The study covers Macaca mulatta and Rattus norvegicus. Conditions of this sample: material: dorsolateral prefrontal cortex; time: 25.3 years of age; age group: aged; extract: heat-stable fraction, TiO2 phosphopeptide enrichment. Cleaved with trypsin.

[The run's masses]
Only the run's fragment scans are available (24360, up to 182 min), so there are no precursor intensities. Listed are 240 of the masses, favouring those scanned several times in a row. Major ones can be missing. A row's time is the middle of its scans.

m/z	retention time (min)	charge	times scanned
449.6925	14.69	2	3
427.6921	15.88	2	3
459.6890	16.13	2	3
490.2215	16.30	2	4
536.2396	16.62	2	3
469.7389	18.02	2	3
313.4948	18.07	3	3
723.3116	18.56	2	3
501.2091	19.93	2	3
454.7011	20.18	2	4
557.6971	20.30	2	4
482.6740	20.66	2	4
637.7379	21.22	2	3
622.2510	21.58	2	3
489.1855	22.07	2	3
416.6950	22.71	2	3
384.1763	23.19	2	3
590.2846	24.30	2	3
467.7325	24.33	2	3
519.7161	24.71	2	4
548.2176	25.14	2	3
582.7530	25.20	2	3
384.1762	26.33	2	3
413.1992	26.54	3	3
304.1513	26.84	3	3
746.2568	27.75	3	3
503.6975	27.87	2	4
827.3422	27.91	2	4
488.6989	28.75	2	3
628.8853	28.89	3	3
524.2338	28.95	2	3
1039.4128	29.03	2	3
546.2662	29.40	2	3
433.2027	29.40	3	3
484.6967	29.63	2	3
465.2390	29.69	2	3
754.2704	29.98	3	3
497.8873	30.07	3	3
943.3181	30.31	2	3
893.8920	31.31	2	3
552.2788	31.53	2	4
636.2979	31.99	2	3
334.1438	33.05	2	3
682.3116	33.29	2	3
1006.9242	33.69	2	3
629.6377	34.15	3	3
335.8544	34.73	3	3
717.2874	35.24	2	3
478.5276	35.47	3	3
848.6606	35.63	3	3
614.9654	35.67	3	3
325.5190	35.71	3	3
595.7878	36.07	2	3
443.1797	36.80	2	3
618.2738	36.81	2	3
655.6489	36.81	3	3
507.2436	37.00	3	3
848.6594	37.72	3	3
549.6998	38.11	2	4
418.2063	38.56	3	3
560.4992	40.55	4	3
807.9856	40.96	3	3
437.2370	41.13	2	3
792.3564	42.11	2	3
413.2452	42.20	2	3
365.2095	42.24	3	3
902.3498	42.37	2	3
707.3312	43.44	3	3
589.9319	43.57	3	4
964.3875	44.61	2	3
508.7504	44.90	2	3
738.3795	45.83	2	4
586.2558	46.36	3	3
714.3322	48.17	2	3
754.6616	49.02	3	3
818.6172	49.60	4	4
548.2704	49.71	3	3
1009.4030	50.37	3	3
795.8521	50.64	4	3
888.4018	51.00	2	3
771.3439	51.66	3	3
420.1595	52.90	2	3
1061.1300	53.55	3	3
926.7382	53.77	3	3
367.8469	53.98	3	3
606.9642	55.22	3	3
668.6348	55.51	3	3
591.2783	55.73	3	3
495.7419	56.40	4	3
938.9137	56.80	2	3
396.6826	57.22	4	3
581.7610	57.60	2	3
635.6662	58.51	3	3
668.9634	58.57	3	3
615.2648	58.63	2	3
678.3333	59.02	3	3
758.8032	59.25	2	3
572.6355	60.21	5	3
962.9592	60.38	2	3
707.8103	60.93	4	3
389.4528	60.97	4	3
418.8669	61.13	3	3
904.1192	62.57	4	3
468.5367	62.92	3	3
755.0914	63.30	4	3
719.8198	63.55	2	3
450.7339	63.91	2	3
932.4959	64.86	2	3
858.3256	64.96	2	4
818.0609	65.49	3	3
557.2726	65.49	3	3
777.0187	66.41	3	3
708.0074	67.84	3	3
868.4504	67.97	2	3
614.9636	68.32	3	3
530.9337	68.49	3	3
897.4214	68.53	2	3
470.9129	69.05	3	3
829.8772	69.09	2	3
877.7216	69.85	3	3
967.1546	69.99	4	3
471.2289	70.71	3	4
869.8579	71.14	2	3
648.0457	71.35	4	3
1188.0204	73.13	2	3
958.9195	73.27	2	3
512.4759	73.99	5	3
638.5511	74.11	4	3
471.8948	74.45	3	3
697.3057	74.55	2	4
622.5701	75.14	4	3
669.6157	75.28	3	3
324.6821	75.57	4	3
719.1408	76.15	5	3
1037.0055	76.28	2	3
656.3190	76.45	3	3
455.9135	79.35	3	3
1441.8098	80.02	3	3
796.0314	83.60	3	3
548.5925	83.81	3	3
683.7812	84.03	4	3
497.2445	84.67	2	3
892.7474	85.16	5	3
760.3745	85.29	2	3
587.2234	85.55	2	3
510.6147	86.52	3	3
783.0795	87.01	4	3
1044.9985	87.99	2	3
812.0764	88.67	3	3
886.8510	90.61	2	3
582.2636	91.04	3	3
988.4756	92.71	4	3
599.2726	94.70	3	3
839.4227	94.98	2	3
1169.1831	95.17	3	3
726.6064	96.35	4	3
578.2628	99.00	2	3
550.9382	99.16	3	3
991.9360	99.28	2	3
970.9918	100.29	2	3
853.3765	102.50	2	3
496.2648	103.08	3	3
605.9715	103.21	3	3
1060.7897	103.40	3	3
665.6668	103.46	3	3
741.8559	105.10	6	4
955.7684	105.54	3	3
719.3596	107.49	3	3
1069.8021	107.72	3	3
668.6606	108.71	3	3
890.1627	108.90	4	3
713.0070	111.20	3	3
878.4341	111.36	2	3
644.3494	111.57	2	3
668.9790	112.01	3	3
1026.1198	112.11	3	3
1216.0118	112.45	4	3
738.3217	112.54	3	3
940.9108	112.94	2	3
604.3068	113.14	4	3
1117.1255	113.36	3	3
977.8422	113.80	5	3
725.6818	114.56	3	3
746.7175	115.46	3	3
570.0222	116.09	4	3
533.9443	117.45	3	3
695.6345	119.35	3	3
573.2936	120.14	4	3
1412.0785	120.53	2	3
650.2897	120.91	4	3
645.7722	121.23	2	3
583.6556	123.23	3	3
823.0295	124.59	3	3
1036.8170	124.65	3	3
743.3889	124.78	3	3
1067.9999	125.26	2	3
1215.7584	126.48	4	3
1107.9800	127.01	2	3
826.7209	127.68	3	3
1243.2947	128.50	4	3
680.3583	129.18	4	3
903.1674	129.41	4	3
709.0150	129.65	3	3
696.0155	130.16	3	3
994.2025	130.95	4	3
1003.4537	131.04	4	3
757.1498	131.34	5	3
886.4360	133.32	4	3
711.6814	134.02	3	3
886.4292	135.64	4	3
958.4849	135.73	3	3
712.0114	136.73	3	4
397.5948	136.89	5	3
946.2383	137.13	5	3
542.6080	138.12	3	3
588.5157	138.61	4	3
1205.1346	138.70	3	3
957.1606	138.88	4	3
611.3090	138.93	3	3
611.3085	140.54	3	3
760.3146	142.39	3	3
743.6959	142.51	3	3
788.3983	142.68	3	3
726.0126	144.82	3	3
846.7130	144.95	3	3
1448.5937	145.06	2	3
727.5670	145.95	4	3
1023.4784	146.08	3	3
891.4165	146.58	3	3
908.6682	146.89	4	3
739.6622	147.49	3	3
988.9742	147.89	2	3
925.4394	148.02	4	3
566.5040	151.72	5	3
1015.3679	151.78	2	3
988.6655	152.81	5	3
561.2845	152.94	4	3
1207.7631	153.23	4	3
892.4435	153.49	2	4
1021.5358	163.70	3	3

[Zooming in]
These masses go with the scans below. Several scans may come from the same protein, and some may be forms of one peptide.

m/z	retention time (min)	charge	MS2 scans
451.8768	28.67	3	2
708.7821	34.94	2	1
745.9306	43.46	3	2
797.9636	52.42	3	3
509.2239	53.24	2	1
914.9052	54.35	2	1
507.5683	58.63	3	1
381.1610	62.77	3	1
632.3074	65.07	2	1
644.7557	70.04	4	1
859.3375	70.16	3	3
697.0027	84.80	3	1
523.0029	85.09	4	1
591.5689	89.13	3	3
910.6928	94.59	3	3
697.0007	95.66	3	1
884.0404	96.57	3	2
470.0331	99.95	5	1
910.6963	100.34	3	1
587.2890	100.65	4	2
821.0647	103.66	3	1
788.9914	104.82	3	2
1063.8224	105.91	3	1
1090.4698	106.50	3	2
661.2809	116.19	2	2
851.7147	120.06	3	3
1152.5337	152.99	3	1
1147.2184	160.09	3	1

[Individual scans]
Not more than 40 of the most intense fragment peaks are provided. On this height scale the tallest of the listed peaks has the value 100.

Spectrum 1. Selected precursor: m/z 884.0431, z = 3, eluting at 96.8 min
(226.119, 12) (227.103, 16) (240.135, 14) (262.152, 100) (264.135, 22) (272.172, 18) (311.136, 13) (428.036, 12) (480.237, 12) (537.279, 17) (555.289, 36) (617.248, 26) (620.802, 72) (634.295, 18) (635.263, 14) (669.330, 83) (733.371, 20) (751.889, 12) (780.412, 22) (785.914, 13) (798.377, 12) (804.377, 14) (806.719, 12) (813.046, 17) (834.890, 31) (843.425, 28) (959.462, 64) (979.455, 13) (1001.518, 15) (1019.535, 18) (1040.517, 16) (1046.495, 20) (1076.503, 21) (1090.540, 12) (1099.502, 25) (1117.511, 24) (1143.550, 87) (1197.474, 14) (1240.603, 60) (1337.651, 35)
Identified fragments: {"262.152": "y2 +SR", "634.295": "y5 +WAD", "733.371": "y6 +V", "959.462": "y8 +PE", "480.237": "y8^2+", "1046.495": "y9 +S", "1143.550": "y10 +P", "1240.603": "y11 +P", "620.802": "y11^2+", "1337.651": "y12 +P", "669.330": "y12^2+", "555.289": "b5-H3PO4", "635.263": "b5-H2O", "227.103": "int PE"}
Interpretation: ERSLS[Phospho]PKS[Phospho]TS[Phospho]PPPSPEVWADSR (tentative, 50%); alternatively ERS[Phospho]LSPKS[Phospho]TS[Phospho]PPPSPEVWADSR (speculative, 15%); alternatively ERS[Phospho]LS[Phospho]PKSTS[Phospho]PPPSPEVWADSR (speculative, 10%); alternatively ERSLS[Phospho]PKST[Phospho]S[Phospho]PPPSPEVWADSR (speculative, 5%)
These differ only in where the modification sits.
Source protein: Dematin (DMTN, I0FPW9), if the peptide is right

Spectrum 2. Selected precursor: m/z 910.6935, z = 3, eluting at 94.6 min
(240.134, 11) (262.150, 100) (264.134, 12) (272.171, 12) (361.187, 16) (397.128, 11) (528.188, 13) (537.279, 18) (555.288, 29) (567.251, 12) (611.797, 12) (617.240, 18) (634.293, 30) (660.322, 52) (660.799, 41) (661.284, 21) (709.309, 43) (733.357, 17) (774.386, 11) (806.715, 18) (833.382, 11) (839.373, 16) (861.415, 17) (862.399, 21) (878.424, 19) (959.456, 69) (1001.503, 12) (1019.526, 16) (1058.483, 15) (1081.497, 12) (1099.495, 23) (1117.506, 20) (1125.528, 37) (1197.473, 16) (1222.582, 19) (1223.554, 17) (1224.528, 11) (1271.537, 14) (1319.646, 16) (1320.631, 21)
Identified fragments: {"262.150": "y2 +SR", "634.293": "y5 +WAD", "733.357": "y6 +V", "862.399": "y7 +E", "959.456": "y8 +P", "709.309": "y12^2+", "1125.528": "y10-H3PO4", "1222.582": "y11-H3PO4", "611.797": "y11-H3PO4^2+", "1319.646": "y12-H3PO4", "660.322": "y12-H3PO4^2+", "555.288": "b5-H3PO4"}
Interpretation: ERSLS[Phospho]PKS[Phospho]TS[Phospho]PPPS[Phospho]PEVWADSR (tentative, 50%); alternatively ERS[Phospho]LSPKS[Phospho]TS[Phospho]PPPS[Phospho]PEVWADSR (speculative, 15%); alternatively ERSLS[Phospho]PKST[Phospho]S[Phospho]PPPS[Phospho]PEVWADSR (speculative, 10%)
These differ only in where the modification sits.
Source protein: Dematin (DMTN, I0FPW9), if the peptide is right

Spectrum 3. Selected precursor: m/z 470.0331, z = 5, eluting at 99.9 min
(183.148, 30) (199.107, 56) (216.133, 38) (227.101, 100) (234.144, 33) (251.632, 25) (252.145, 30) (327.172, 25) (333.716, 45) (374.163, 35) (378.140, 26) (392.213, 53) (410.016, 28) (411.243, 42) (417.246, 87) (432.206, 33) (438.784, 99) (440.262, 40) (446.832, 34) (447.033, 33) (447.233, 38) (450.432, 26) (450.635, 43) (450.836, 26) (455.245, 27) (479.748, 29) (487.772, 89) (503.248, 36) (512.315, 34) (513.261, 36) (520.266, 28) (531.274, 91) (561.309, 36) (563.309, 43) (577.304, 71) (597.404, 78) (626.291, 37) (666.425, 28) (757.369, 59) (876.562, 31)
Identified fragments: {"234.144": "y2 +SK", "392.213": "y4 +GT", "520.266": "y5 +Q", "479.748": "y9^2+", "447.233": "y12^3+ +PFH", "626.291": "b10^2+", "216.133": "y2-H2O", "503.248": "y5-NH3", "251.632": "y5-H2O^2+", "327.172": "b3-H3PO4", "440.262": "b4-H3PO4", "455.245": "b8-H3PO4^2+", "577.304": "b10-H3PO4^2+", "450.432": "prec-H3PO4^5+", "374.163": "int QGTS", "378.140": "int S[Phospho]LP", "450.635": "prec-H3PO4^5+ 13C", "450.836": "prec-H3PO4^5+ 13C2"}
Interpretation: TRS[Phospho]LPDRTPFHTSLHQGTSK (tentative, 60%); alternatively T[Phospho]RSLPDRTPFHTSLHQGTSK (speculative, 30%)
These differ only in where the modification sits.
Source protein: Dematin (DMTN, I0FPW9)

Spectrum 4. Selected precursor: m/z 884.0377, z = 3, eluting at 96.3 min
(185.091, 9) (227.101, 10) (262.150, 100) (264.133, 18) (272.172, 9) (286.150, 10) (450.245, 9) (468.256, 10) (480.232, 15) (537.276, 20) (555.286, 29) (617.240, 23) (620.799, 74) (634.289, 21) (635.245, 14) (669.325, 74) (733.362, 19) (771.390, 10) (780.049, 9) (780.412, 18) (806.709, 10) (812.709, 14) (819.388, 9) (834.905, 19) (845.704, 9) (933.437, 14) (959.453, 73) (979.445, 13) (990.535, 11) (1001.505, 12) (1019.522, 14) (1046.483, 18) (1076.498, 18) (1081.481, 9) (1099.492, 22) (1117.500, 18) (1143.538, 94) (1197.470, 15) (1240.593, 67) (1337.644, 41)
Identified fragments: {"262.150": "y2 +SR", "634.289": "y5 +WAD", "733.362": "y6 +V", "959.453": "y8 +PE", "480.232": "y8^2+", "1046.483": "y9 +S", "1143.538": "y10 +P", "1240.593": "y11 +P", "620.799": "y11^2+", "1337.644": "y12 +P", "669.325": "y12^2+", "286.150": "b2 +ER", "468.256": "b4-H2O", "555.286": "b5-H3PO4", "635.245": "b5-H2O", "185.091": "int PS", "227.101": "int PE"}
Interpretation: ERSLS[Phospho]PKS[Phospho]TS[Phospho]PPPSPEVWADSR (tentative, 45%); alternatively ERS[Phospho]LSPKS[Phospho]TS[Phospho]PPPSPEVWADSR (speculative, 15%); alternatively ERS[Phospho]LS[Phospho]PKSTS[Phospho]PPPSPEVWADSR (speculative, 10%); alternatively ERSLS[Phospho]PKST[Phospho]S[Phospho]PPPSPEVWADSR (speculative, 5%)
These differ only in where the modification sits.
Source protein: Dematin (DMTN, I0FPW9), if the peptide is right

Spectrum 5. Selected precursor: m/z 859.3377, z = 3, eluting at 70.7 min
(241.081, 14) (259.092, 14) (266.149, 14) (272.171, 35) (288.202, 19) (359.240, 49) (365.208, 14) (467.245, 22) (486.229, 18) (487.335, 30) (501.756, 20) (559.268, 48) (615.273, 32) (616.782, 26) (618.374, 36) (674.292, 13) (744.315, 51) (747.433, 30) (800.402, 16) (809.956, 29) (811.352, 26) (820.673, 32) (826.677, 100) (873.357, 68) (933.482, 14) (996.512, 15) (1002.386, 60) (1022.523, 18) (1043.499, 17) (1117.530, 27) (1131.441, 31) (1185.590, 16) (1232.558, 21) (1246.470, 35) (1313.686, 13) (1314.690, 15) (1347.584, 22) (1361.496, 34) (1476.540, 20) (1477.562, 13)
Identified fragments: {"288.202": "y2 +LR", "359.240": "y3 +A", "487.335": "y4 +K", "618.374": "y5 +M", "933.482": "y8 +GEE", "467.245": "y8^2+", "486.229": "b4", "615.273": "b5 +E", "744.315": "b6 +E", "873.357": "b7 +E", "1131.441": "b9 +EE", "1246.470": "b10 +D", "1361.496": "b11 +D", "365.208": "y6-H2O^2+", "501.756": "y9-H3PO4^2+", "1117.530": "y10-H3PO4", "559.268": "y10-H3PO4^2+", "1232.558": "y11-H3PO4", "616.782": "y11-H3PO4^2+", "1347.584": "y12-H3PO4", "674.292": "y12-H3PO4^2+", "826.677": "prec-H3PO4^3+", "241.081": "int EE-H2O", "259.092": "int EE"}
Interpretation: RAEEEEEEEDDDS[Phospho]GEEMKALR (firm, 99%)
Source protein: Dematin (DMTN, I0FPW9)

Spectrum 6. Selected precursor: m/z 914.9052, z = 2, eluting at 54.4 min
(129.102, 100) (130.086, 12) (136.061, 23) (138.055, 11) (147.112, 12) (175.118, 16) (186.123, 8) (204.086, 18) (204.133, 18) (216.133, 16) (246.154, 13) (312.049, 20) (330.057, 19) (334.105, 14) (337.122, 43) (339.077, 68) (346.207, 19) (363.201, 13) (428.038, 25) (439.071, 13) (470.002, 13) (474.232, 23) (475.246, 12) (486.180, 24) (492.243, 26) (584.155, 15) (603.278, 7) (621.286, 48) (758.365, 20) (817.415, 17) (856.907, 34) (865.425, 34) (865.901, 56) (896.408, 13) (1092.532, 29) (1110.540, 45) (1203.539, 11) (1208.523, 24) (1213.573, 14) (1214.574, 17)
Identified fragments: {"147.112": "y1 +K", "204.133": "y2 +G", "346.207": "y4 +AA", "475.246": "y5 +E", "758.365": "y8 +GPE", "1208.523": "y12", "363.201": "b3 +FSK", "492.243": "b4 +E", "621.286": "b5 +E", "129.102": "y1-H2O", "130.086": "y1-NH3", "186.123": "y2-H2O", "1110.540": "y12-H3PO4", "474.232": "b4-H2O", "603.278": "b5-H2O"}
Interpretation: FSKEEPVSS[Phospho]GPEEAAGK (tentative, 60%); alternatively FSKEEPVS[Phospho]SGPEEAAGK (tentative, 40%)
These differ only in where the modification sits.
Source protein: Nucleolar protein 56 (NOP56, F6R553)

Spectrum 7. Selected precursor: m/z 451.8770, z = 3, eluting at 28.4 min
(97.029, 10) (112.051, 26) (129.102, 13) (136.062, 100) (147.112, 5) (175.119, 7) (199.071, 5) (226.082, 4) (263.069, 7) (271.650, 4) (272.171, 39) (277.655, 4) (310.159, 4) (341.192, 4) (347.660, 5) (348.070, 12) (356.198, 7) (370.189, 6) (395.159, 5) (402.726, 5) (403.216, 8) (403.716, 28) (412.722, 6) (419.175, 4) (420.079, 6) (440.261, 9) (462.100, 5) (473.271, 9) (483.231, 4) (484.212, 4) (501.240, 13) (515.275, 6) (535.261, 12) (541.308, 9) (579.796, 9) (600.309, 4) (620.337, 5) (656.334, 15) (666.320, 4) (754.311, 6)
Identified fragments: {"147.112": "y1 +K", "473.271": "y4 +PQT", "754.311": "y7 +GGS[Phospho]", "501.240": "b4", "600.309": "b5 +V", "129.102": "y1-H2O", "271.650": "y5-H3PO4^2+", "656.334": "y7-H3PO4", "483.231": "b4-H2O", "484.212": "b4-NH3"}
Interpretation: QRESVGGS[Phospho]PQTK (good, 90%)
Source protein: Dematin (DMTN, I0FPW9)

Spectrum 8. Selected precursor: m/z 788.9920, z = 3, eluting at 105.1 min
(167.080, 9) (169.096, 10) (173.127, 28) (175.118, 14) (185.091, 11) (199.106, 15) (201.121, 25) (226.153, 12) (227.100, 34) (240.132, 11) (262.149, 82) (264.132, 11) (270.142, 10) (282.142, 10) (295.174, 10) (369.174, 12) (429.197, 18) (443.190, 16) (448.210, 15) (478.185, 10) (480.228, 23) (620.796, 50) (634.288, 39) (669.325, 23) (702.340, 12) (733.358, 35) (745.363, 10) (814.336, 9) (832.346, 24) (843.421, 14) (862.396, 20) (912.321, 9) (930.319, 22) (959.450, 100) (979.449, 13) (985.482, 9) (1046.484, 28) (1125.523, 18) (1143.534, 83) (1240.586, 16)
Identified fragments: {"175.118": "y1 +R", "262.149": "y2 +S", "448.210": "y4 +AD", "634.288": "y5 +W", "733.358": "y6 +V", "862.396": "y7 +E", "959.450": "y8 +P", "480.228": "y8^2+", "1046.484": "y9 +S", "1143.534": "y10 +P", "1240.586": "y11 +P", "620.796": "y11^2+", "669.325": "y12^2+ +P", "201.121": "b2 +SL", "1125.523": "y10-H2O", "270.142": "b3-H3PO4", "173.127": "a2", "167.080": "int PS-H2O", "185.091": "int PS", "199.106": "int PE-CO", "226.153": "int PK", "227.100": "int PE", "264.132": "int PPS-H2O", "282.142": "int PPS"}
Interpretation: SLS[Phospho]PKS[Phospho]TS[Phospho]PPPSPEVWADSR (tentative, 55%); alternatively SLS[Phospho]PKST[Phospho]S[Phospho]PPPSPEVWADSR (speculative, 20%); alternatively SLS[Phospho]PKS[Phospho]T[Phospho]SPPPSPEVWADSR (speculative, 15%)
These differ only in where the modification sits.
Source protein: Dematin (DMTN, I0FPW9)

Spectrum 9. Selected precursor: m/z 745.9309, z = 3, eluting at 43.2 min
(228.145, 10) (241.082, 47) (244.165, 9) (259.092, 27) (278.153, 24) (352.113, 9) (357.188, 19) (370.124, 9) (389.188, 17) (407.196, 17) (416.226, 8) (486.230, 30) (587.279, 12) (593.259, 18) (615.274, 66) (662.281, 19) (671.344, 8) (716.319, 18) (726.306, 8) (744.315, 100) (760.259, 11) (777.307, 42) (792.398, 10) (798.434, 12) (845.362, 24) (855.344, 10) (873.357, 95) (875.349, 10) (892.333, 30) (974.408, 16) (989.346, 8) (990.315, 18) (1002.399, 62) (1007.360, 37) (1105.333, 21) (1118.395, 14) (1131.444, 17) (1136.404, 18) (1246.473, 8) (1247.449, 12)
Against scan 5, the neutral mass is about 340.22 Da lighter. Shared peaks include scan 5's b4, b5, b6, b7, b9 and b10. Shifted by that mass: scan 5's y5 to 278.153 (y2 here), y8 to 593.259 (y5 here).
Identified fragments: {"278.153": "y2 +MK", "407.196": "y3 +E", "593.259": "y5 +GE", "760.259": "y6 +S[Phospho]", "990.315": "y8 +DD", "1105.333": "y9 +D", "228.145": "b2 +RA", "357.188": "b3 +E", "486.230": "b4 +E", "615.274": "b5 +E", "744.315": "b6 +E", "873.357": "b7 +E", "1002.399": "b8 +E", "1131.444": "b9 +E", "1246.473": "b10 +D", "389.188": "y3-H2O", "662.281": "y6-H3PO4", "777.307": "y7-H3PO4", "892.333": "y8-H3PO4", "1007.360": "y9-H3PO4", "1136.404": "y10-H3PO4", "726.306": "b6-H2O", "855.344": "b7-H2O", "587.279": "a5", "716.319": "a6", "845.362": "a7", "974.408": "a8", "1118.395": "prec^2+", "241.082": "int EE-H2O", "259.092": "int EE"}
Interpretation: RAEEEEEEEDDDS[Phospho]GEEMK (firm, 99%)
Source protein: Dematin (DMTN, I0FPW9)

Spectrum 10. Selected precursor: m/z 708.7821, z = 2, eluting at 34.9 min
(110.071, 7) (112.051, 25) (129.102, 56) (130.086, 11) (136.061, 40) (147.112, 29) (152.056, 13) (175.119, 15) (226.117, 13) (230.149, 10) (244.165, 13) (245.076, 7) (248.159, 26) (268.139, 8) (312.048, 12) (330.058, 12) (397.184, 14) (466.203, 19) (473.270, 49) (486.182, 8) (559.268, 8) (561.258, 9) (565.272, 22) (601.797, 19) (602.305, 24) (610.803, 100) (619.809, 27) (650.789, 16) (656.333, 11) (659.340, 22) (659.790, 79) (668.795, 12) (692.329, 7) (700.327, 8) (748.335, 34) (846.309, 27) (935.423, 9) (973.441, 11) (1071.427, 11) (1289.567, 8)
Identified fragments: {"147.112": "y1 +K", "248.159": "y2 +T", "473.270": "y4 +PQ", "268.139": "b2 +[Gln->pyro-Glu]-QR", "397.184": "b3 +E", "129.102": "y1-H2O", "130.086": "y1-NH3", "230.149": "y2-H2O", "656.333": "y7-H3PO4", "466.203": "b4-H3PO4", "565.272": "b5-H3PO4", "846.309": "b8-H3PO4", "1071.427": "b10-H3PO4", "659.790": "prec-H3PO4^2+"}
Interpretation: [Gln->pyro-Glu]-QRES[Phospho]VGGS[Phospho]PQTK (firm, 99%)
Source protein: Dematin (DMTN, I0FPW9)

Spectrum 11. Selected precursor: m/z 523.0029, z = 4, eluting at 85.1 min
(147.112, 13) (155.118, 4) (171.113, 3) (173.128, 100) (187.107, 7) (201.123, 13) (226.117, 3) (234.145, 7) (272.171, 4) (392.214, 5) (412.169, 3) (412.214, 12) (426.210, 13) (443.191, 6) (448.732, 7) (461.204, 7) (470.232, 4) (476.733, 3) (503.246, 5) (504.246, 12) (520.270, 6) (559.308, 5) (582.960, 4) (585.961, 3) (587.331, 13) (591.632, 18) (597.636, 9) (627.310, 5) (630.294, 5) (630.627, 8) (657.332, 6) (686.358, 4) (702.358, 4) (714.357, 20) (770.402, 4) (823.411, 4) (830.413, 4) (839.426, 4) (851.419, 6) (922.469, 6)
Identified fragments: {"147.112": "y1 +K", "234.145": "y2 +S", "392.214": "y4 +GT", "520.270": "y5 +Q", "657.332": "y6 +H", "630.294": "y16^3+", "201.123": "b2 +SL", "503.246": "y5-NH3", "448.732": "b8-H3PO4^2+", "173.128": "a2", "630.627": "y16^3+ 13C"}
Interpretation: SLPDRT[Phospho]PFHTSLHQGTSK (tentative, 60%); alternatively SLPDRTPFHTS[Phospho]LHQGTSK (speculative, 20%); alternatively SLPDRTPFHT[Phospho]SLHQGTSK (speculative, 5%)
These differ only in where the modification sits.
Source protein: Dematin (DMTN, I0FPW9)

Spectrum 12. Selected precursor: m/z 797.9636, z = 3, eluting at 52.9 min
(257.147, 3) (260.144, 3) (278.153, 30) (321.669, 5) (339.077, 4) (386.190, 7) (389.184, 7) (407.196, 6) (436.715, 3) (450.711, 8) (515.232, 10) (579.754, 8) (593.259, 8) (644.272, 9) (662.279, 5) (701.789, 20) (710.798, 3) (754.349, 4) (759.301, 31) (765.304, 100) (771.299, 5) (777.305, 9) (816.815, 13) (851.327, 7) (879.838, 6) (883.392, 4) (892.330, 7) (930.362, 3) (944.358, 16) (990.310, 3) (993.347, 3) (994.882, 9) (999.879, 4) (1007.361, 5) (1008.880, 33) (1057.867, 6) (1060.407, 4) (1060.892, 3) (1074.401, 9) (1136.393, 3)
Compared with scan 9, this peptide measures about 156.10 Da heavier. Recurring here: scan 9's y2, y3, y5 and y8.
Identified fragments: {"278.153": "y2 +MK", "407.196": "y3 +E", "593.259": "y5 +GE", "990.310": "y8 +DDS[Phospho]", "257.147": "b4^2+", "321.669": "b5^2+ +E", "386.190": "b6^2+ +E", "450.711": "b7^2+ +E", "515.232": "b8^2+ +E", "579.754": "b9^2+ +E", "644.272": "b10^2+ +E", "701.789": "b11^2+ +D", "759.301": "b12^2+ +D", "816.815": "b13^2+ +D", "993.347": "b16^2+ +S[Phospho]GE", "1057.867": "b17^2+ +E", "260.144": "y2-H2O", "389.184": "y3-H2O", "662.279": "y6-H3PO4", "777.305": "y7-H3PO4", "892.330": "y8-H3PO4", "1007.361": "y9-H3PO4", "1136.393": "y10-H3PO4", "754.349": "b6-NH3", "883.392": "b7-NH3", "851.327": "b14-H3PO4^2+", "879.838": "b15-H3PO4^2+", "944.358": "b16-H3PO4^2+", "1008.880": "b17-H3PO4^2+", "1074.401": "b18-H3PO4^2+", "765.304": "prec-H3PO4^3+"}
Interpretation: RRAEEEEEEEDDDS[Phospho]GEEMK (firm, 99%)
Source protein: Dematin (DMTN, I0FPW9)

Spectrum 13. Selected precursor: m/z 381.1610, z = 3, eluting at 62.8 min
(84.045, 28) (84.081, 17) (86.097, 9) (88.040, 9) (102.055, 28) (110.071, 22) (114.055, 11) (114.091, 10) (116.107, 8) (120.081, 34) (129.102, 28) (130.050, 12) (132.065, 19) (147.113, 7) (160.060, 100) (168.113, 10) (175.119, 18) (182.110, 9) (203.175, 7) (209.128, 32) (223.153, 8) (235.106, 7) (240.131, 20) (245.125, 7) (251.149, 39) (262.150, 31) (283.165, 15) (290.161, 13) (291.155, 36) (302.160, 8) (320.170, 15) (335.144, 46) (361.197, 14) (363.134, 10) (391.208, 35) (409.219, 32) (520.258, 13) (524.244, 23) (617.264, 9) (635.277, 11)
Identified fragments: {"175.119": "y1 +R", "262.150": "y2 +S", "409.219": "y3 +F", "524.244": "y4 +D", "251.149": "b2 +HL", "245.125": "y2-NH3", "320.170": "b3-H3PO4", "391.208": "b4-H3PO4", "635.277": "b6-H3PO4", "223.153": "a2", "84.045": "imm(E-H2O)", "86.097": "imm(L/I)", "88.040": "imm(D)", "102.055": "imm(E)", "110.071": "imm(H)", "120.081": "imm(F)"}
Interpretation: HLS[Phospho]AEDFSR (firm, 99%)
Source protein: Dematin (DMTN, I0FPW9)

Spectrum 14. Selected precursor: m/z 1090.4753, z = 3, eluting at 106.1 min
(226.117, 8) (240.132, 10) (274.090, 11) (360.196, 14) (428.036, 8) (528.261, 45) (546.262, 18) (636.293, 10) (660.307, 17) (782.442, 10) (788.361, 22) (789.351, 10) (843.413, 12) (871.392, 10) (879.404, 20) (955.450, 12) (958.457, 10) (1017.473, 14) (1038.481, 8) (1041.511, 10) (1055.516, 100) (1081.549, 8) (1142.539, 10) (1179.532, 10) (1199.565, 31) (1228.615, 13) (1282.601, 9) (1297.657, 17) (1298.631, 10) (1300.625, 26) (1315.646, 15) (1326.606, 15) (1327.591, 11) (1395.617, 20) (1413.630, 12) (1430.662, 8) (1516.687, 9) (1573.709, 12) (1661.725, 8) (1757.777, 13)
Identified fragments: {"360.196": "y3 +GQR", "546.262": "y5 +GE", "660.307": "y6 +N", "788.361": "y7 +Q", "958.457": "y9 +GL", "1055.516": "y10 +P", "528.261": "y10^2+", "1142.539": "y11 +S", "1199.565": "y12 +G", "1300.625": "y13 +T", "1516.687": "y15 +SE", "1573.709": "y16 +G", "1757.777": "y18 +PS", "879.404": "y18^2+", "1038.481": "y10-NH3", "1282.601": "y13-H2O", "782.442": "b7-H3PO4", "1179.532": "b10-H3PO4", "1326.606": "b11-H3PO4", "1413.630": "b12-H3PO4", "871.392": "b16-H3PO4^2+"}
Interpretation: T[Phospho]TLSRLQS[Phospho]TEFSPSGSETGSPGLQNGEGQR isolated at M+1 (speculative, 25%); alternatively TTLS[Phospho]RLQS[Phospho]TEFSPSGSETGSPGLQNGEGQR isolated at M+1 (speculative, 20%); alternatively TT[Phospho]LSRLQS[Phospho]TEFSPSGSETGSPGLQNGEGQR isolated at M+1 (speculative, 10%); alternatively T[Phospho]TLSRLQST[Phospho]EFSPSGSETGSPGLQNGEGQR isolated at M+1 (speculative, 10%)
These differ only in where the modification sits.
Source protein: Dematin (DMTN, I0FPW9), if the peptide is right

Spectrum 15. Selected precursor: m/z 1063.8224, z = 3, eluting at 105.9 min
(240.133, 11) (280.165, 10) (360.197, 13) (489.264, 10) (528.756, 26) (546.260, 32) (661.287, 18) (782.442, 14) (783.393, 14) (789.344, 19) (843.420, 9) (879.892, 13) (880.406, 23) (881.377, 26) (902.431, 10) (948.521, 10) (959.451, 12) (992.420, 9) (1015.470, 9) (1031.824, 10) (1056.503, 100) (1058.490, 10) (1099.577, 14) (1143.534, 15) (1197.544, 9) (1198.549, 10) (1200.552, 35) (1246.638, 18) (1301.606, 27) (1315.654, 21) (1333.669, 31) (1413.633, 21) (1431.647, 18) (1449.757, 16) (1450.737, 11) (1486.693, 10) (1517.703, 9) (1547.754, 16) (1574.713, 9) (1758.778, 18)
Identified fragments: {"360.197": "y3 +GQR", "546.260": "y5 +GE", "661.287": "y6 +N[Deamidated]", "789.344": "y7 +Q", "902.431": "y8 +L", "959.451": "y9 +G", "1056.503": "y10 +P", "528.756": "y10^2+", "1143.534": "y11 +S", "1200.552": "y12 +G", "1301.606": "y13 +T", "1574.713": "y16 +GSE", "1758.778": "y18 +PS", "879.892": "y18^2+", "280.165": "b5^2+", "1197.544": "b10", "1431.647": "b12 +FS", "880.406": "b16^2+", "782.442": "b7-H2O", "1099.577": "b10-H3PO4", "1246.638": "b11-H3PO4", "1333.669": "b12-H3PO4", "1413.633": "b12-H2O", "1198.549": "b10 13C"}
Interpretation: TTLSRLQS[Phospho]TEFSPSGSETGSPGLQN[Deamidated]GEGQR (good, 90%)
Source protein: Dematin (DMTN, I0FPW9)

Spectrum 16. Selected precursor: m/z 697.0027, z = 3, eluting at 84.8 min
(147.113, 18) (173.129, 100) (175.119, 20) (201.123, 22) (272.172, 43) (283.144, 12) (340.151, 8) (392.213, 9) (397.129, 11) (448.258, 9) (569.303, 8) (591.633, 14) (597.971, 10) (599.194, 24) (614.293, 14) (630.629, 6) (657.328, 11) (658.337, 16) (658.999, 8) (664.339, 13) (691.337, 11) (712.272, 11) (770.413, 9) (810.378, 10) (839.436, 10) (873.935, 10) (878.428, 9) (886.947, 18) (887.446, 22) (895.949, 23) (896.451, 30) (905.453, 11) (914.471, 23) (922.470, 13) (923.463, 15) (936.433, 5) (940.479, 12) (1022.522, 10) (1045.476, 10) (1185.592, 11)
Identified fragments: {"147.113": "y1 +K", "392.213": "y4 +GTS", "657.328": "y6 +HQ", "770.413": "y7 +L", "201.123": "b2 +SL", "569.303": "b5 +PDR", "914.471": "b8 +TPF", "839.436": "y8-H3PO4", "940.479": "y9-H3PO4", "895.949": "y16-H3PO4^2+", "173.129": "a2", "664.339": "prec-H3PO4^3+", "896.451": "y16-H3PO4^2+ 13C"}
Interpretation: SLPDRTPFHTS[Phospho]LHQGTSK (good, 90%); alternatively SLPDRTPFHT[Phospho]SLHQGTSK (speculative, 5%)
These differ only in where the modification sits.
Source protein: Dematin (DMTN, I0FPW9)

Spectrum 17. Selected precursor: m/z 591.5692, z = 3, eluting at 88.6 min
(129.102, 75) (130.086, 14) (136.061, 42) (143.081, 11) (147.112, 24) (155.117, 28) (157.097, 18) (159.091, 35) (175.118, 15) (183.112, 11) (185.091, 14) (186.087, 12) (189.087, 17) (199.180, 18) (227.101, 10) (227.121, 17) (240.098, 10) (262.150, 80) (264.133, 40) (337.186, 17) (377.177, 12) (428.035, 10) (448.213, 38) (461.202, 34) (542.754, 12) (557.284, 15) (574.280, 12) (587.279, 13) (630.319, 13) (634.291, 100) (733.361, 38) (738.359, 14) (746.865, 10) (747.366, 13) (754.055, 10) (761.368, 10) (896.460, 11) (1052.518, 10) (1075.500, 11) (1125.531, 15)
Identified fragments: {"175.118": "y1 +R", "262.150": "y2 +S", "377.177": "y3 +D", "448.213": "y4 +A", "634.291": "y5 +W", "733.361": "y6 +V", "189.087": "b2 +ST", "1125.531": "y10-H3PO4", "159.091": "imm(W)"}
Interpretation: STS[Phospho]PPPS[Phospho]PEVWADSR (good, 95%)
Source protein: Dematin (DMTN, I0FPW9)

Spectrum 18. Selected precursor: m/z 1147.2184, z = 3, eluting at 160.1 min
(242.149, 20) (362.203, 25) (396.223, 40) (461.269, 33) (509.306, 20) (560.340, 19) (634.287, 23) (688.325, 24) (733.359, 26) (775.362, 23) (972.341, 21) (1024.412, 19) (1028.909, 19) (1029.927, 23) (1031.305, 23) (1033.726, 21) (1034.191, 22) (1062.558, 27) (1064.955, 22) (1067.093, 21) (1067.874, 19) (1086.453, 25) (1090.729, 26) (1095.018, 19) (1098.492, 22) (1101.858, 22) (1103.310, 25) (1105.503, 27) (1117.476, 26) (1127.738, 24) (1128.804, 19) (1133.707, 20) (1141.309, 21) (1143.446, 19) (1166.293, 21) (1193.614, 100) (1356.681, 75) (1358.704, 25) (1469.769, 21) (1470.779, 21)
Identified fragments: {"362.203": "y3 +TNK", "461.269": "y4 +V", "560.340": "y5 +V", "1193.614": "y10", "1356.681": "y11 +Y", "1469.769": "y12 +I", "242.149": "b2 +LQ", "688.325": "b6-H2O", "775.362": "b7-H3PO4", "396.223": "int PGLQ", "509.306": "int PGLQI", "634.287": "int PYEML", "733.359": "int PYEMLV", "1470.779": "y12 13C"}
Interpretation: LQSTEFS[Phospho]PSGSETGSPGLQIYPYEMLVVTNK (speculative, 25%); alternatively LQSTEFSPSGSETGS[Phospho]PGLQIYPYEMLVVTNK (speculative, 20%); alternatively LQS[Phospho]TEFSPSGSETGSPGLQIYPYEMLVVTNK (speculative, 20%); alternatively LQST[Phospho]EFSPSGSETGSPGLQIYPYEMLVVTNK (speculative, 10%)
These differ only in where the modification sits.
Source protein: a variant or close relative of Dematin (DMTN, I0FPW9), if the peptide is right

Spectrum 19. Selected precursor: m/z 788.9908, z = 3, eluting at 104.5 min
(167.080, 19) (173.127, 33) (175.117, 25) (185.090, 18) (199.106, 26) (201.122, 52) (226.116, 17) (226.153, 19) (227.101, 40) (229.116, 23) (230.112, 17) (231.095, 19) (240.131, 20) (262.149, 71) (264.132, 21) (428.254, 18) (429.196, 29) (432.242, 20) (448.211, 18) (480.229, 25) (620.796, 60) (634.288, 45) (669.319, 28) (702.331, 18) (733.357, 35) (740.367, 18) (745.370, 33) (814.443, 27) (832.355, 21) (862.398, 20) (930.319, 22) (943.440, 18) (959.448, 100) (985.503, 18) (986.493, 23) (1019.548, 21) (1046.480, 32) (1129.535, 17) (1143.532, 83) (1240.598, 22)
Against scan 17, this peptide measures about 592.26 Da heavier. Shared peaks include that scan's y1, y2, y4, y5 and y6.
Identified fragments: {"175.117": "y1 +R", "262.149": "y2 +S", "448.211": "y4 +AD", "634.288": "y5 +W", "733.357": "y6 +V", "862.398": "y7 +E", "959.448": "y8 +P", "480.229": "y8^2+", "1046.480": "y9 +S", "1143.532": "y10 +P", "620.796": "y11^2+ +P", "669.319": "y12^2+ +P", "201.122": "b2 +SL", "173.127": "a2", "167.080": "int PS-H2O", "185.090": "int PS", "199.106": "int PE-CO", "226.153": "int PK", "227.101": "int PE", "229.116": "int EV"}
Interpretation: SLS[Phospho]PKS[Phospho]TS[Phospho]PPPSPEVWADSR (tentative, 50%); alternatively SLS[Phospho]PKST[Phospho]S[Phospho]PPPSPEVWADSR (speculative, 20%); alternatively SLS[Phospho]PKS[Phospho]T[Phospho]SPPPSPEVWADSR (speculative, 10%); alternatively SLSPKS[Phospho]T[Phospho]S[Phospho]PPPSPEVWADSR (speculative, 5%)
These differ only in where the modification sits.
Source protein: Dematin (DMTN, I0FPW9)

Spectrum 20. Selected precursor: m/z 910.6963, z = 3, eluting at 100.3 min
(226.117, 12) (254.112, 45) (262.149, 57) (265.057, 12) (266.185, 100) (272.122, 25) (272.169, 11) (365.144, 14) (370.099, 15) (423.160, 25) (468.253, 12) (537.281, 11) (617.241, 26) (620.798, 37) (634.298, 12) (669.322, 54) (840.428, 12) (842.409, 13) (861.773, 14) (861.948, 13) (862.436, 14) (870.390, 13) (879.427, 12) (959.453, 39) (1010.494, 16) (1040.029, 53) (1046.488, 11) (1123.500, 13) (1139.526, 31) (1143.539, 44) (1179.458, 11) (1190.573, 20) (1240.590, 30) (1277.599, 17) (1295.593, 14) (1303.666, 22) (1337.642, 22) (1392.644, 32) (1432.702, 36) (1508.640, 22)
Identified fragments: {"262.149": "y2 +SR", "634.298": "y5 +WAD", "959.453": "y8 +PEV", "1046.488": "y9 +S", "1143.539": "y10 +P", "1240.590": "y11 +P", "620.798": "y11^2+", "1337.642": "y12 +P", "669.322": "y12^2+", "468.253": "b4-H3PO4"}
Interpretation: ERS[Phospho]LS[Phospho]PKS[Phospho]TS[Phospho]PPPSPEVWADSR (tentative, 50%); alternatively ERSLS[Phospho]PKS[Phospho]T[Phospho]S[Phospho]PPPSPEVWADSR (speculative, 15%); alternatively ERS[Phospho]LS[Phospho]PKST[Phospho]S[Phospho]PPPSPEVWADSR (speculative, 15%); alternatively ERS[Phospho]LS[Phospho]PKS[Phospho]T[Phospho]SPPPSPEVWADSR (speculative, 5%)
These differ only in where the modification sits.
Source protein: Dematin (DMTN, I0FPW9)

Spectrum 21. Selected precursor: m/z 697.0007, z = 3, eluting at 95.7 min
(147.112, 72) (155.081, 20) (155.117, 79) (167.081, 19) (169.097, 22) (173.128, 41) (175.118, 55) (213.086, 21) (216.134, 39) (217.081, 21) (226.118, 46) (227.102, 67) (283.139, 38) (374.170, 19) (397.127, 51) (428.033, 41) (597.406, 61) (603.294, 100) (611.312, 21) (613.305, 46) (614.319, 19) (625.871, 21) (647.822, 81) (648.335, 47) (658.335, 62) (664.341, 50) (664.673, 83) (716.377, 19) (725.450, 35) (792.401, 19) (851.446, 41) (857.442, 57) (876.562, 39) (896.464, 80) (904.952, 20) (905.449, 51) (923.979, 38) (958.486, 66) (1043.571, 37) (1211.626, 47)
Identified fragments: {"147.112": "y1 +K", "857.442": "y8", "958.486": "y9 +T", "904.952": "y16^2+", "216.134": "y2-H2O", "613.305": "y11-NH3^2+", "896.464": "b8-H3PO4", "611.312": "b11-H3PO4^2+", "664.341": "prec-H3PO4^3+", "374.170": "int QGTS", "664.673": "prec-H3PO4^3+ 13C"}
Interpretation: S[Phospho]LPDRTPFHTSLHQGTSK (good, 90%)
Source protein: Dematin (DMTN, I0FPW9)

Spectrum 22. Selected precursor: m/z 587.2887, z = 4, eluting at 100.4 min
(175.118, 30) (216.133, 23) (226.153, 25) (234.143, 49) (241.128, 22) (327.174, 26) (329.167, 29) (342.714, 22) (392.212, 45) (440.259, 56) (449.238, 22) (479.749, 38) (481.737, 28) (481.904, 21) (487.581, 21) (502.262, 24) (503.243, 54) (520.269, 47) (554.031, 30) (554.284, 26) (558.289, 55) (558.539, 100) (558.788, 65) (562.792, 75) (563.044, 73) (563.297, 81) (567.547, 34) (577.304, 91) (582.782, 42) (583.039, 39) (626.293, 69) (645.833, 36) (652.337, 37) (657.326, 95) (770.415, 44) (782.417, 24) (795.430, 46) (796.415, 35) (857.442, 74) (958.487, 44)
Against scan 16, the neutral mass is about 257.14 Da heavier. Shared peaks include scan 16's y4, y6 and y7.
Identified fragments: {"234.143": "y2 +SK", "392.212": "y4 +GT", "520.269": "y5 +Q", "657.326": "y6 +H", "329.167": "y6^2+", "770.415": "y7 +L", "857.442": "y8 +S", "958.487": "y9 +T", "479.749": "y9^2+", "626.293": "b10^2+", "216.133": "y2-H2O", "502.262": "y5-H2O", "503.243": "y5-NH3", "241.128": "b2-NH3", "327.174": "b3-H3PO4", "440.259": "b4-H3PO4", "652.337": "b6-H3PO4", "577.304": "b10-H3PO4^2+", "645.833": "b11-H3PO4^2+", "796.415": "b14-H3PO4^2+", "562.792": "prec-H3PO4^4+", "582.782": "prec-H2O^4+", "563.044": "prec-H3PO4^4+ 13C", "563.297": "prec-H3PO4^4+ 13C2", "583.039": "prec-H2O^4+ 13C"}
Interpretation: TRS[Phospho]LPDRTPFHTSLHQGTSK (fair, 80%); alternatively T[Phospho]RSLPDRTPFHTSLHQGTSK (speculative, 15%)
These differ only in where the modification sits.
Source protein: Dematin (DMTN, I0FPW9)

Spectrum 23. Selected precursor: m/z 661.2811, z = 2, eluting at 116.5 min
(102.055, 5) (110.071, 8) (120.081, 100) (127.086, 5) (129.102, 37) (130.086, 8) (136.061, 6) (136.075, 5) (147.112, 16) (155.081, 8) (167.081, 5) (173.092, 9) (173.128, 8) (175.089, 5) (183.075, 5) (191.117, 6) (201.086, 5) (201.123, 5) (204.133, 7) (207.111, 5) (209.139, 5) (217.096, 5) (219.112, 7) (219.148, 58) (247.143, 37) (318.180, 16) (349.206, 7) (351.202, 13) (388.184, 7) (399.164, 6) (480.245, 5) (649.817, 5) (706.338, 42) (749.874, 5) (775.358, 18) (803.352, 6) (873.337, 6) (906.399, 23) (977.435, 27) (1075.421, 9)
Identified fragments: {"147.112": "y1 +K", "204.133": "y2 +G", "351.202": "y3 +F", "480.245": "y4 +E", "706.338": "y6 +PE", "873.337": "y7 +S[Phospho]", "1075.421": "y9 +AM", "247.143": "b2 +VF", "318.180": "b3 +A", "129.102": "y1-H2O", "130.086": "y1-NH3", "775.358": "y7-H3PO4", "388.184": "y7-H3PO4^2+", "906.399": "y8-H3PO4", "977.435": "y9-H3PO4", "219.148": "a2", "191.117": "int FA-CO", "219.112": "int FA", "102.055": "imm(E)", "120.081": "imm(F)"}
Interpretation: VFAMS[Phospho]PEEFGK (firm, 99%)
Source protein: Dematin (DMTN, I0FPW9)

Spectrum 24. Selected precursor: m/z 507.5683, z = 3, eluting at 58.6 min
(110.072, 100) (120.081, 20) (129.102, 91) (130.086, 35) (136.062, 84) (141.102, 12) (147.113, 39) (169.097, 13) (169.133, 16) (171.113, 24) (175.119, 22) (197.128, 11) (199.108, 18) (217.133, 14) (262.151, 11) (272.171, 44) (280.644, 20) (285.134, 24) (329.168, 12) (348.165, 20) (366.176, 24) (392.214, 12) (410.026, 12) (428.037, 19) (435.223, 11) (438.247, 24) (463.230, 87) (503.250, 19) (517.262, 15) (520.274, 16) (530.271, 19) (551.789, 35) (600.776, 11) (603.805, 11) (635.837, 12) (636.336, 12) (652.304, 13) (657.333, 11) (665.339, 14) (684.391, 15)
Identified fragments: {"147.113": "y1 +K", "392.214": "y4 +GTS", "520.274": "y5 +Q", "657.333": "y6 +H", "329.168": "y6^2+", "199.108": "b2 +TP", "129.102": "y1-H2O", "130.086": "y1-NH3", "503.250": "y5-NH3", "171.113": "a2", "110.072": "imm(H)", "120.081": "imm(F)"}
Interpretation: TPFHTS[Phospho]LHQGTSK (tentative, 45%); alternatively TPFHT[Phospho]SLHQGTSK (speculative, 35%); alternatively T[Phospho]PFHTSLHQGTSK (speculative, 10%)
These differ only in where the modification sits.
Source protein: Dematin (DMTN, I0FPW9)

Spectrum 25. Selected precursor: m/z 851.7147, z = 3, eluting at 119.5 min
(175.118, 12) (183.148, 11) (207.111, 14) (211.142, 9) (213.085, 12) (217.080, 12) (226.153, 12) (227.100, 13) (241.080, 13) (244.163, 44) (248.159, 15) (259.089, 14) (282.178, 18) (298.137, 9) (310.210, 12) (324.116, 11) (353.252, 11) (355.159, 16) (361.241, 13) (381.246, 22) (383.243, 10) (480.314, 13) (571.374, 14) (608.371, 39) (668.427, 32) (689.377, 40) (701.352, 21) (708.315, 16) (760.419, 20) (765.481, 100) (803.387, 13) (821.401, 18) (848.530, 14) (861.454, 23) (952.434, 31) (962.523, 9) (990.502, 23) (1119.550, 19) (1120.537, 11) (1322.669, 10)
Identified fragments: {"244.163": "y2 +PK", "689.377": "y7", "760.419": "y8 +A", "861.454": "y9 +T", "990.502": "y10 +E", "1119.550": "y11 +E", "708.315": "b6", "821.401": "b7 +L", "952.434": "b8 +M", "226.153": "y2-H2O", "803.387": "b7-H2O", "207.111": "a2"}
Interpretation: SFSKEELMSS[Phospho]DLEETAGSTSLPK (tentative, 55%); alternatively SFSKEELMS[Phospho]SDLEETAGSTSLPK (speculative, 30%)
These differ only in where the modification sits.
Source protein: Nucleolar protein 56 (NOP56, F6R553)

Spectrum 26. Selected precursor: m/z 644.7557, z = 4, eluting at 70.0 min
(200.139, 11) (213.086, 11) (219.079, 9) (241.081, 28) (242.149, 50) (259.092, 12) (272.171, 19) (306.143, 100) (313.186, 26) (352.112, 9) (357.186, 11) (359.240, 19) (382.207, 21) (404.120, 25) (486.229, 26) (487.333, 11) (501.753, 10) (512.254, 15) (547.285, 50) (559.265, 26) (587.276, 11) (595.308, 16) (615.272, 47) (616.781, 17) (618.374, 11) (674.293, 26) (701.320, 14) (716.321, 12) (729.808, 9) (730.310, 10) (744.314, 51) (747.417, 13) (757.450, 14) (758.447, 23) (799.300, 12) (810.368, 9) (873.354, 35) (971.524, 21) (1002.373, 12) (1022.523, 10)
The same neutral mass as scan 5, in a different charge state. Shared peaks include scan 5's b4, b5, b6, b7, y3, y4 and y5.
Identified fragments: {"359.240": "y3 +ALR", "487.333": "y4 +K", "618.374": "y5 +M", "747.417": "y6 +E", "357.186": "b3 +RAE", "486.229": "b4 +E", "615.272": "b5 +E", "744.314": "b6 +E", "873.354": "b7 +E", "501.753": "y9-H3PO4^2+", "559.265": "y10-H3PO4^2+", "616.781": "y11-H3PO4^2+", "674.293": "y12-H3PO4^2+", "587.276": "a5", "716.321": "a6"}
Interpretation: RAEEEEEEEDDDS[Phospho]GEEMKALR (firm, 99%)
Source protein: Dematin (DMTN, I0FPW9)

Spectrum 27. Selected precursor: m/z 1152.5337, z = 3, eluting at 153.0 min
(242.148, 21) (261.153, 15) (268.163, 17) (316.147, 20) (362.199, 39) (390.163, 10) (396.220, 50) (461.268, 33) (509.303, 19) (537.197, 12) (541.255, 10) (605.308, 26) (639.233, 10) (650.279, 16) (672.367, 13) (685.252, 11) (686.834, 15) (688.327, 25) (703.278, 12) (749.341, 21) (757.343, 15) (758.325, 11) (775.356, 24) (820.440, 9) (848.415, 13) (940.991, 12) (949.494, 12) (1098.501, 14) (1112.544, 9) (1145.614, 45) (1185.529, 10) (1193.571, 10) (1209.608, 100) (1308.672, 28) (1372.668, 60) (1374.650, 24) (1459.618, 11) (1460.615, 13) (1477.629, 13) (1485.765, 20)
Identified fragments: {"261.153": "y2 +NK", "362.199": "y3 +T", "461.268": "y4 +V", "949.494": "y8", "1209.608": "y10 +PY", "605.308": "y10^2+", "1372.668": "y11 +Y", "686.834": "y11^2+", "1485.765": "y12 +I", "940.991": "y16^2+", "242.148": "b2 +LQ", "639.233": "b5 +S[Phospho]TE", "1145.614": "y10-CH4SO", "1308.672": "y11-CH4SO", "541.255": "b5-H3PO4", "688.327": "b6-H3PO4", "775.356": "b7-H3PO4", "1477.629": "b15-H3PO4", "268.163": "int PGL", "390.163": "int PYE", "396.220": "int PGLQ", "509.303": "int PGLQI", "537.197": "int PYEM[Oxidation]", "650.279": "int PYEM[Oxidation]L", "672.367": "int PGLQIY"}
Interpretation: LQS[Phospho]TEFSPSGSETGSPGLQIYPYEM[Oxidation]LVVTNK (tentative, 60%); alternatively LQST[Phospho]EFSPSGSETGSPGLQIYPYEM[Oxidation]LVVTNK (speculative, 15%); alternatively LQSTEFS[Phospho]PSGSETGSPGLQIYPYEM[Oxidation]LVVTNK (speculative, 5%); alternatively LQSTEFSPSGSETGS[Phospho]PGLQIYPYEM[Oxidation]LVVTNK (speculative, 5%)
These differ only in where the modification sits.
Source protein: a variant or close relative of Dematin (DMTN, I0FPW9)

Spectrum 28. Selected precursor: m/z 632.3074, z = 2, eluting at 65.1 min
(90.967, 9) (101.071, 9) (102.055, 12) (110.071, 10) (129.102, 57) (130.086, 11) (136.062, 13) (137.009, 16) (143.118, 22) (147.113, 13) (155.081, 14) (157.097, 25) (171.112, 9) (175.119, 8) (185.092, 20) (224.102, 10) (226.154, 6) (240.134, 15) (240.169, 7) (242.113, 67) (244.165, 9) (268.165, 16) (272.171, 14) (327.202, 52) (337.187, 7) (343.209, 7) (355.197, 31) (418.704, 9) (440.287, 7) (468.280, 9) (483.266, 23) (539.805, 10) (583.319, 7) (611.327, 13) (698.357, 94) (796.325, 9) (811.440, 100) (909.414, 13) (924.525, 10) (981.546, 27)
Identified fragments: {"175.119": "y1 +R", "272.171": "y2 +P", "343.209": "y3 +A", "909.414": "y8", "185.092": "b2 +SP", "242.113": "b3 +G", "355.197": "b4 +I", "468.280": "b5 +I", "483.266": "y5-H3PO4", "611.327": "y6-H3PO4", "698.357": "y7-H3PO4", "811.440": "y8-H3PO4", "924.525": "y9-H3PO4", "981.546": "y10-H3PO4", "539.805": "y11-H3PO4^2+", "224.102": "b3-H2O", "337.187": "b4-H2O", "157.097": "a2", "327.202": "a4", "440.287": "a5", "583.319": "prec-H3PO4^2+", "143.118": "int GI-CO", "155.081": "int PG", "171.112": "int GI", "268.165": "int PGI", "101.071": "imm(Q)"}
Interpretation: SPGIISQAS[Phospho]APR (firm, 98%)
Source protein: Dematin (DMTN, I0FPW9)

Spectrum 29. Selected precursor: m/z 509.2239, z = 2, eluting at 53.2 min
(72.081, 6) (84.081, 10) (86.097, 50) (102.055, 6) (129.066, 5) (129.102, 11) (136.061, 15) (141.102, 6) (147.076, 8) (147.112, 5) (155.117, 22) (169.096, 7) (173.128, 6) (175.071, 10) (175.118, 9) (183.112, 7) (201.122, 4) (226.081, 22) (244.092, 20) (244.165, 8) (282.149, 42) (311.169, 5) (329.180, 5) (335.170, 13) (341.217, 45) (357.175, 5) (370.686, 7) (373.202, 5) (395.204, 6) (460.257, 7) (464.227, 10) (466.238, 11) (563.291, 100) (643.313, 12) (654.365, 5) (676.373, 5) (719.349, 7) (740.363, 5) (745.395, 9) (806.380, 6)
Identified fragments: {"175.118": "y1 +R", "395.204": "y3 +YG", "466.238": "y4 +A", "563.291": "y5 +P", "282.149": "y5^2+", "676.373": "y6 +L", "175.071": "b2 +SS", "745.395": "y7-H3PO4", "373.202": "y7-H3PO4^2+", "244.092": "b3-H3PO4", "357.175": "b4-H3PO4", "147.076": "a2", "141.102": "int PA-CO", "169.096": "int PA", "86.097": "imm(L/I)"}
Interpretation: SSS[Phospho]LPAYGR (firm, 98%)
Source protein: Dematin (DMTN, I0FPW9)

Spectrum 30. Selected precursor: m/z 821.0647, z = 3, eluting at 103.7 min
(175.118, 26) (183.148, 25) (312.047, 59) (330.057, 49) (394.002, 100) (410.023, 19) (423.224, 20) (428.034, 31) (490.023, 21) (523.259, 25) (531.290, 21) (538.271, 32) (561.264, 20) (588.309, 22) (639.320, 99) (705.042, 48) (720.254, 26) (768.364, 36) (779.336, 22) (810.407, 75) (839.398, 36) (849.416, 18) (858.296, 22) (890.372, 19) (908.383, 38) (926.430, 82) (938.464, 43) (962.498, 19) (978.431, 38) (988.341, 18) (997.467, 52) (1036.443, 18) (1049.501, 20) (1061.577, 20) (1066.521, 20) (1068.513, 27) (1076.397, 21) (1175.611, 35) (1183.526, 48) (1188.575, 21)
Identified fragments: {"175.118": "y1 +R", "538.271": "y4 +PEH", "523.259": "b4", "849.416": "b8", "962.498": "b9 +L", "1061.577": "b10 +V", "531.290": "b10^2+", "1175.611": "b11 +N", "588.309": "b11^2+", "779.336": "y7-H3PO4", "988.341": "y8-NH3", "978.431": "y9-H3PO4", "1188.575": "y11-H3PO4"}
Interpretation: KEHQPASALVNPLAQGDS[Phospho]PEHR (good, 90%)
Source protein: Protein transport protein sec16 (SEC16A, F7DM84)

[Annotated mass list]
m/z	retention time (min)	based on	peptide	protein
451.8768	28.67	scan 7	QRESVGGS[Phospho]PQTK	DMTN
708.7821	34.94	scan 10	[Gln->pyro-Glu]-QRES[Phospho]VGGS[Phospho]PQTK	DMTN
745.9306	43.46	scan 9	RAEEEEEEEDDDS[Phospho]GEEMK	DMTN
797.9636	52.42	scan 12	RRAEEEEEEEDDDS[Phospho]GEEMK	DMTN
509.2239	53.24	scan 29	SSS[Phospho]LPAYGR	DMTN
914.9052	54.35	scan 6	FSKEEPVSS[Phospho]GPEEAAGK (site uncertain)	NOP56
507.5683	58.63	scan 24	TPFHTS[Phospho]LHQGTSK (site uncertain)	DMTN
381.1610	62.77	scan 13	HLS[Phospho]AEDFSR	DMTN
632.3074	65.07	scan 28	SPGIISQAS[Phospho]APR	DMTN
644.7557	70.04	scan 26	RAEEEEEEEDDDS[Phospho]GEEMKALR	DMTN
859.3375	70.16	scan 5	RAEEEEEEEDDDS[Phospho]GEEMKALR	DMTN
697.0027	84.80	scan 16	SLPDRTPFHTS[Phospho]LHQGTSK (site uncertain)	DMTN
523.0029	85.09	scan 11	SLPDRT[Phospho]PFHTSLHQGTSK (site uncertain)	DMTN
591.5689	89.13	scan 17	STS[Phospho]PPPS[Phospho]PEVWADSR	DMTN
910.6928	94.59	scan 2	ERSLS[Phospho]PKS[Phospho]TS[Phospho]PPPS[Phospho]PEVWADSR (uncertain)	DMTN, if the peptide is right
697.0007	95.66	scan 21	S[Phospho]LPDRTPFHTSLHQGTSK	DMTN
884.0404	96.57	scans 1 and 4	ERSLS[Phospho]PKS[Phospho]TS[Phospho]PPPSPEVWADSR (only a guess)	DMTN, if the peptide is right
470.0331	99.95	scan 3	TRS[Phospho]LPDRTPFHTSLHQGTSK (site uncertain)	DMTN
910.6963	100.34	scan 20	ERS[Phospho]LS[Phospho]PKS[Phospho]TS[Phospho]PPPSPEVWADSR (site uncertain)	DMTN
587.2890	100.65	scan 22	TRS[Phospho]LPDRTPFHTSLHQGTSK (site uncertain)	DMTN
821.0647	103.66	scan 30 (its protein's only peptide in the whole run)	KEHQPASALVNPLAQGDS[Phospho]PEHR	SEC16A (rests on one peptide)
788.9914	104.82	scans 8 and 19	SLS[Phospho]PKS[Phospho]TS[Phospho]PPPSPEVWADSR (site uncertain)	DMTN
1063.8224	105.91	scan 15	TTLSRLQS[Phospho]TEFSPSGSETGSPGLQN[Deamidated]GEGQR	DMTN
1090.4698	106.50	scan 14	T[Phospho]TLSRLQS[Phospho]TEFSPSGSETGSPGLQNGEGQR isolated at M+1 (only a guess)	DMTN, if the peptide is right
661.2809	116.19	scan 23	VFAMS[Phospho]PEEFGK	DMTN
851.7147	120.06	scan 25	SFSKEELMSS[Phospho]DLEETAGSTSLPK (site uncertain)	NOP56
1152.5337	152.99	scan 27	LQS[Phospho]TEFSPSGSETGSPGLQIYPYEM[Oxidation]LVVTNK (site uncertain)	a variant or close relative of DMTN
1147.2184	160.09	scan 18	LQSTEFS[Phospho]PSGSETGSPGLQIYPYEMLVVTNK (only a guess)	a variant or close relative of DMTN, if the peptide is right

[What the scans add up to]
- Scans 3, 5, 7, 8, 9, 10, 11, 12, 13, 15, 16, 17, 19, 20, 21, 22, 23, 24, 26, 27, 28 and 29: 16 peptides of Dematin (DMTN, I0FPW9) or of its close relatives. Scans 1, 2, 4, 14 and 18 may belong here too.
- Scans 6 and 25: 2 peptides of Nucleolar protein 56 (NOP56, F6R553). These scans cover residues 511-533 and 562-578 of its 594 residues.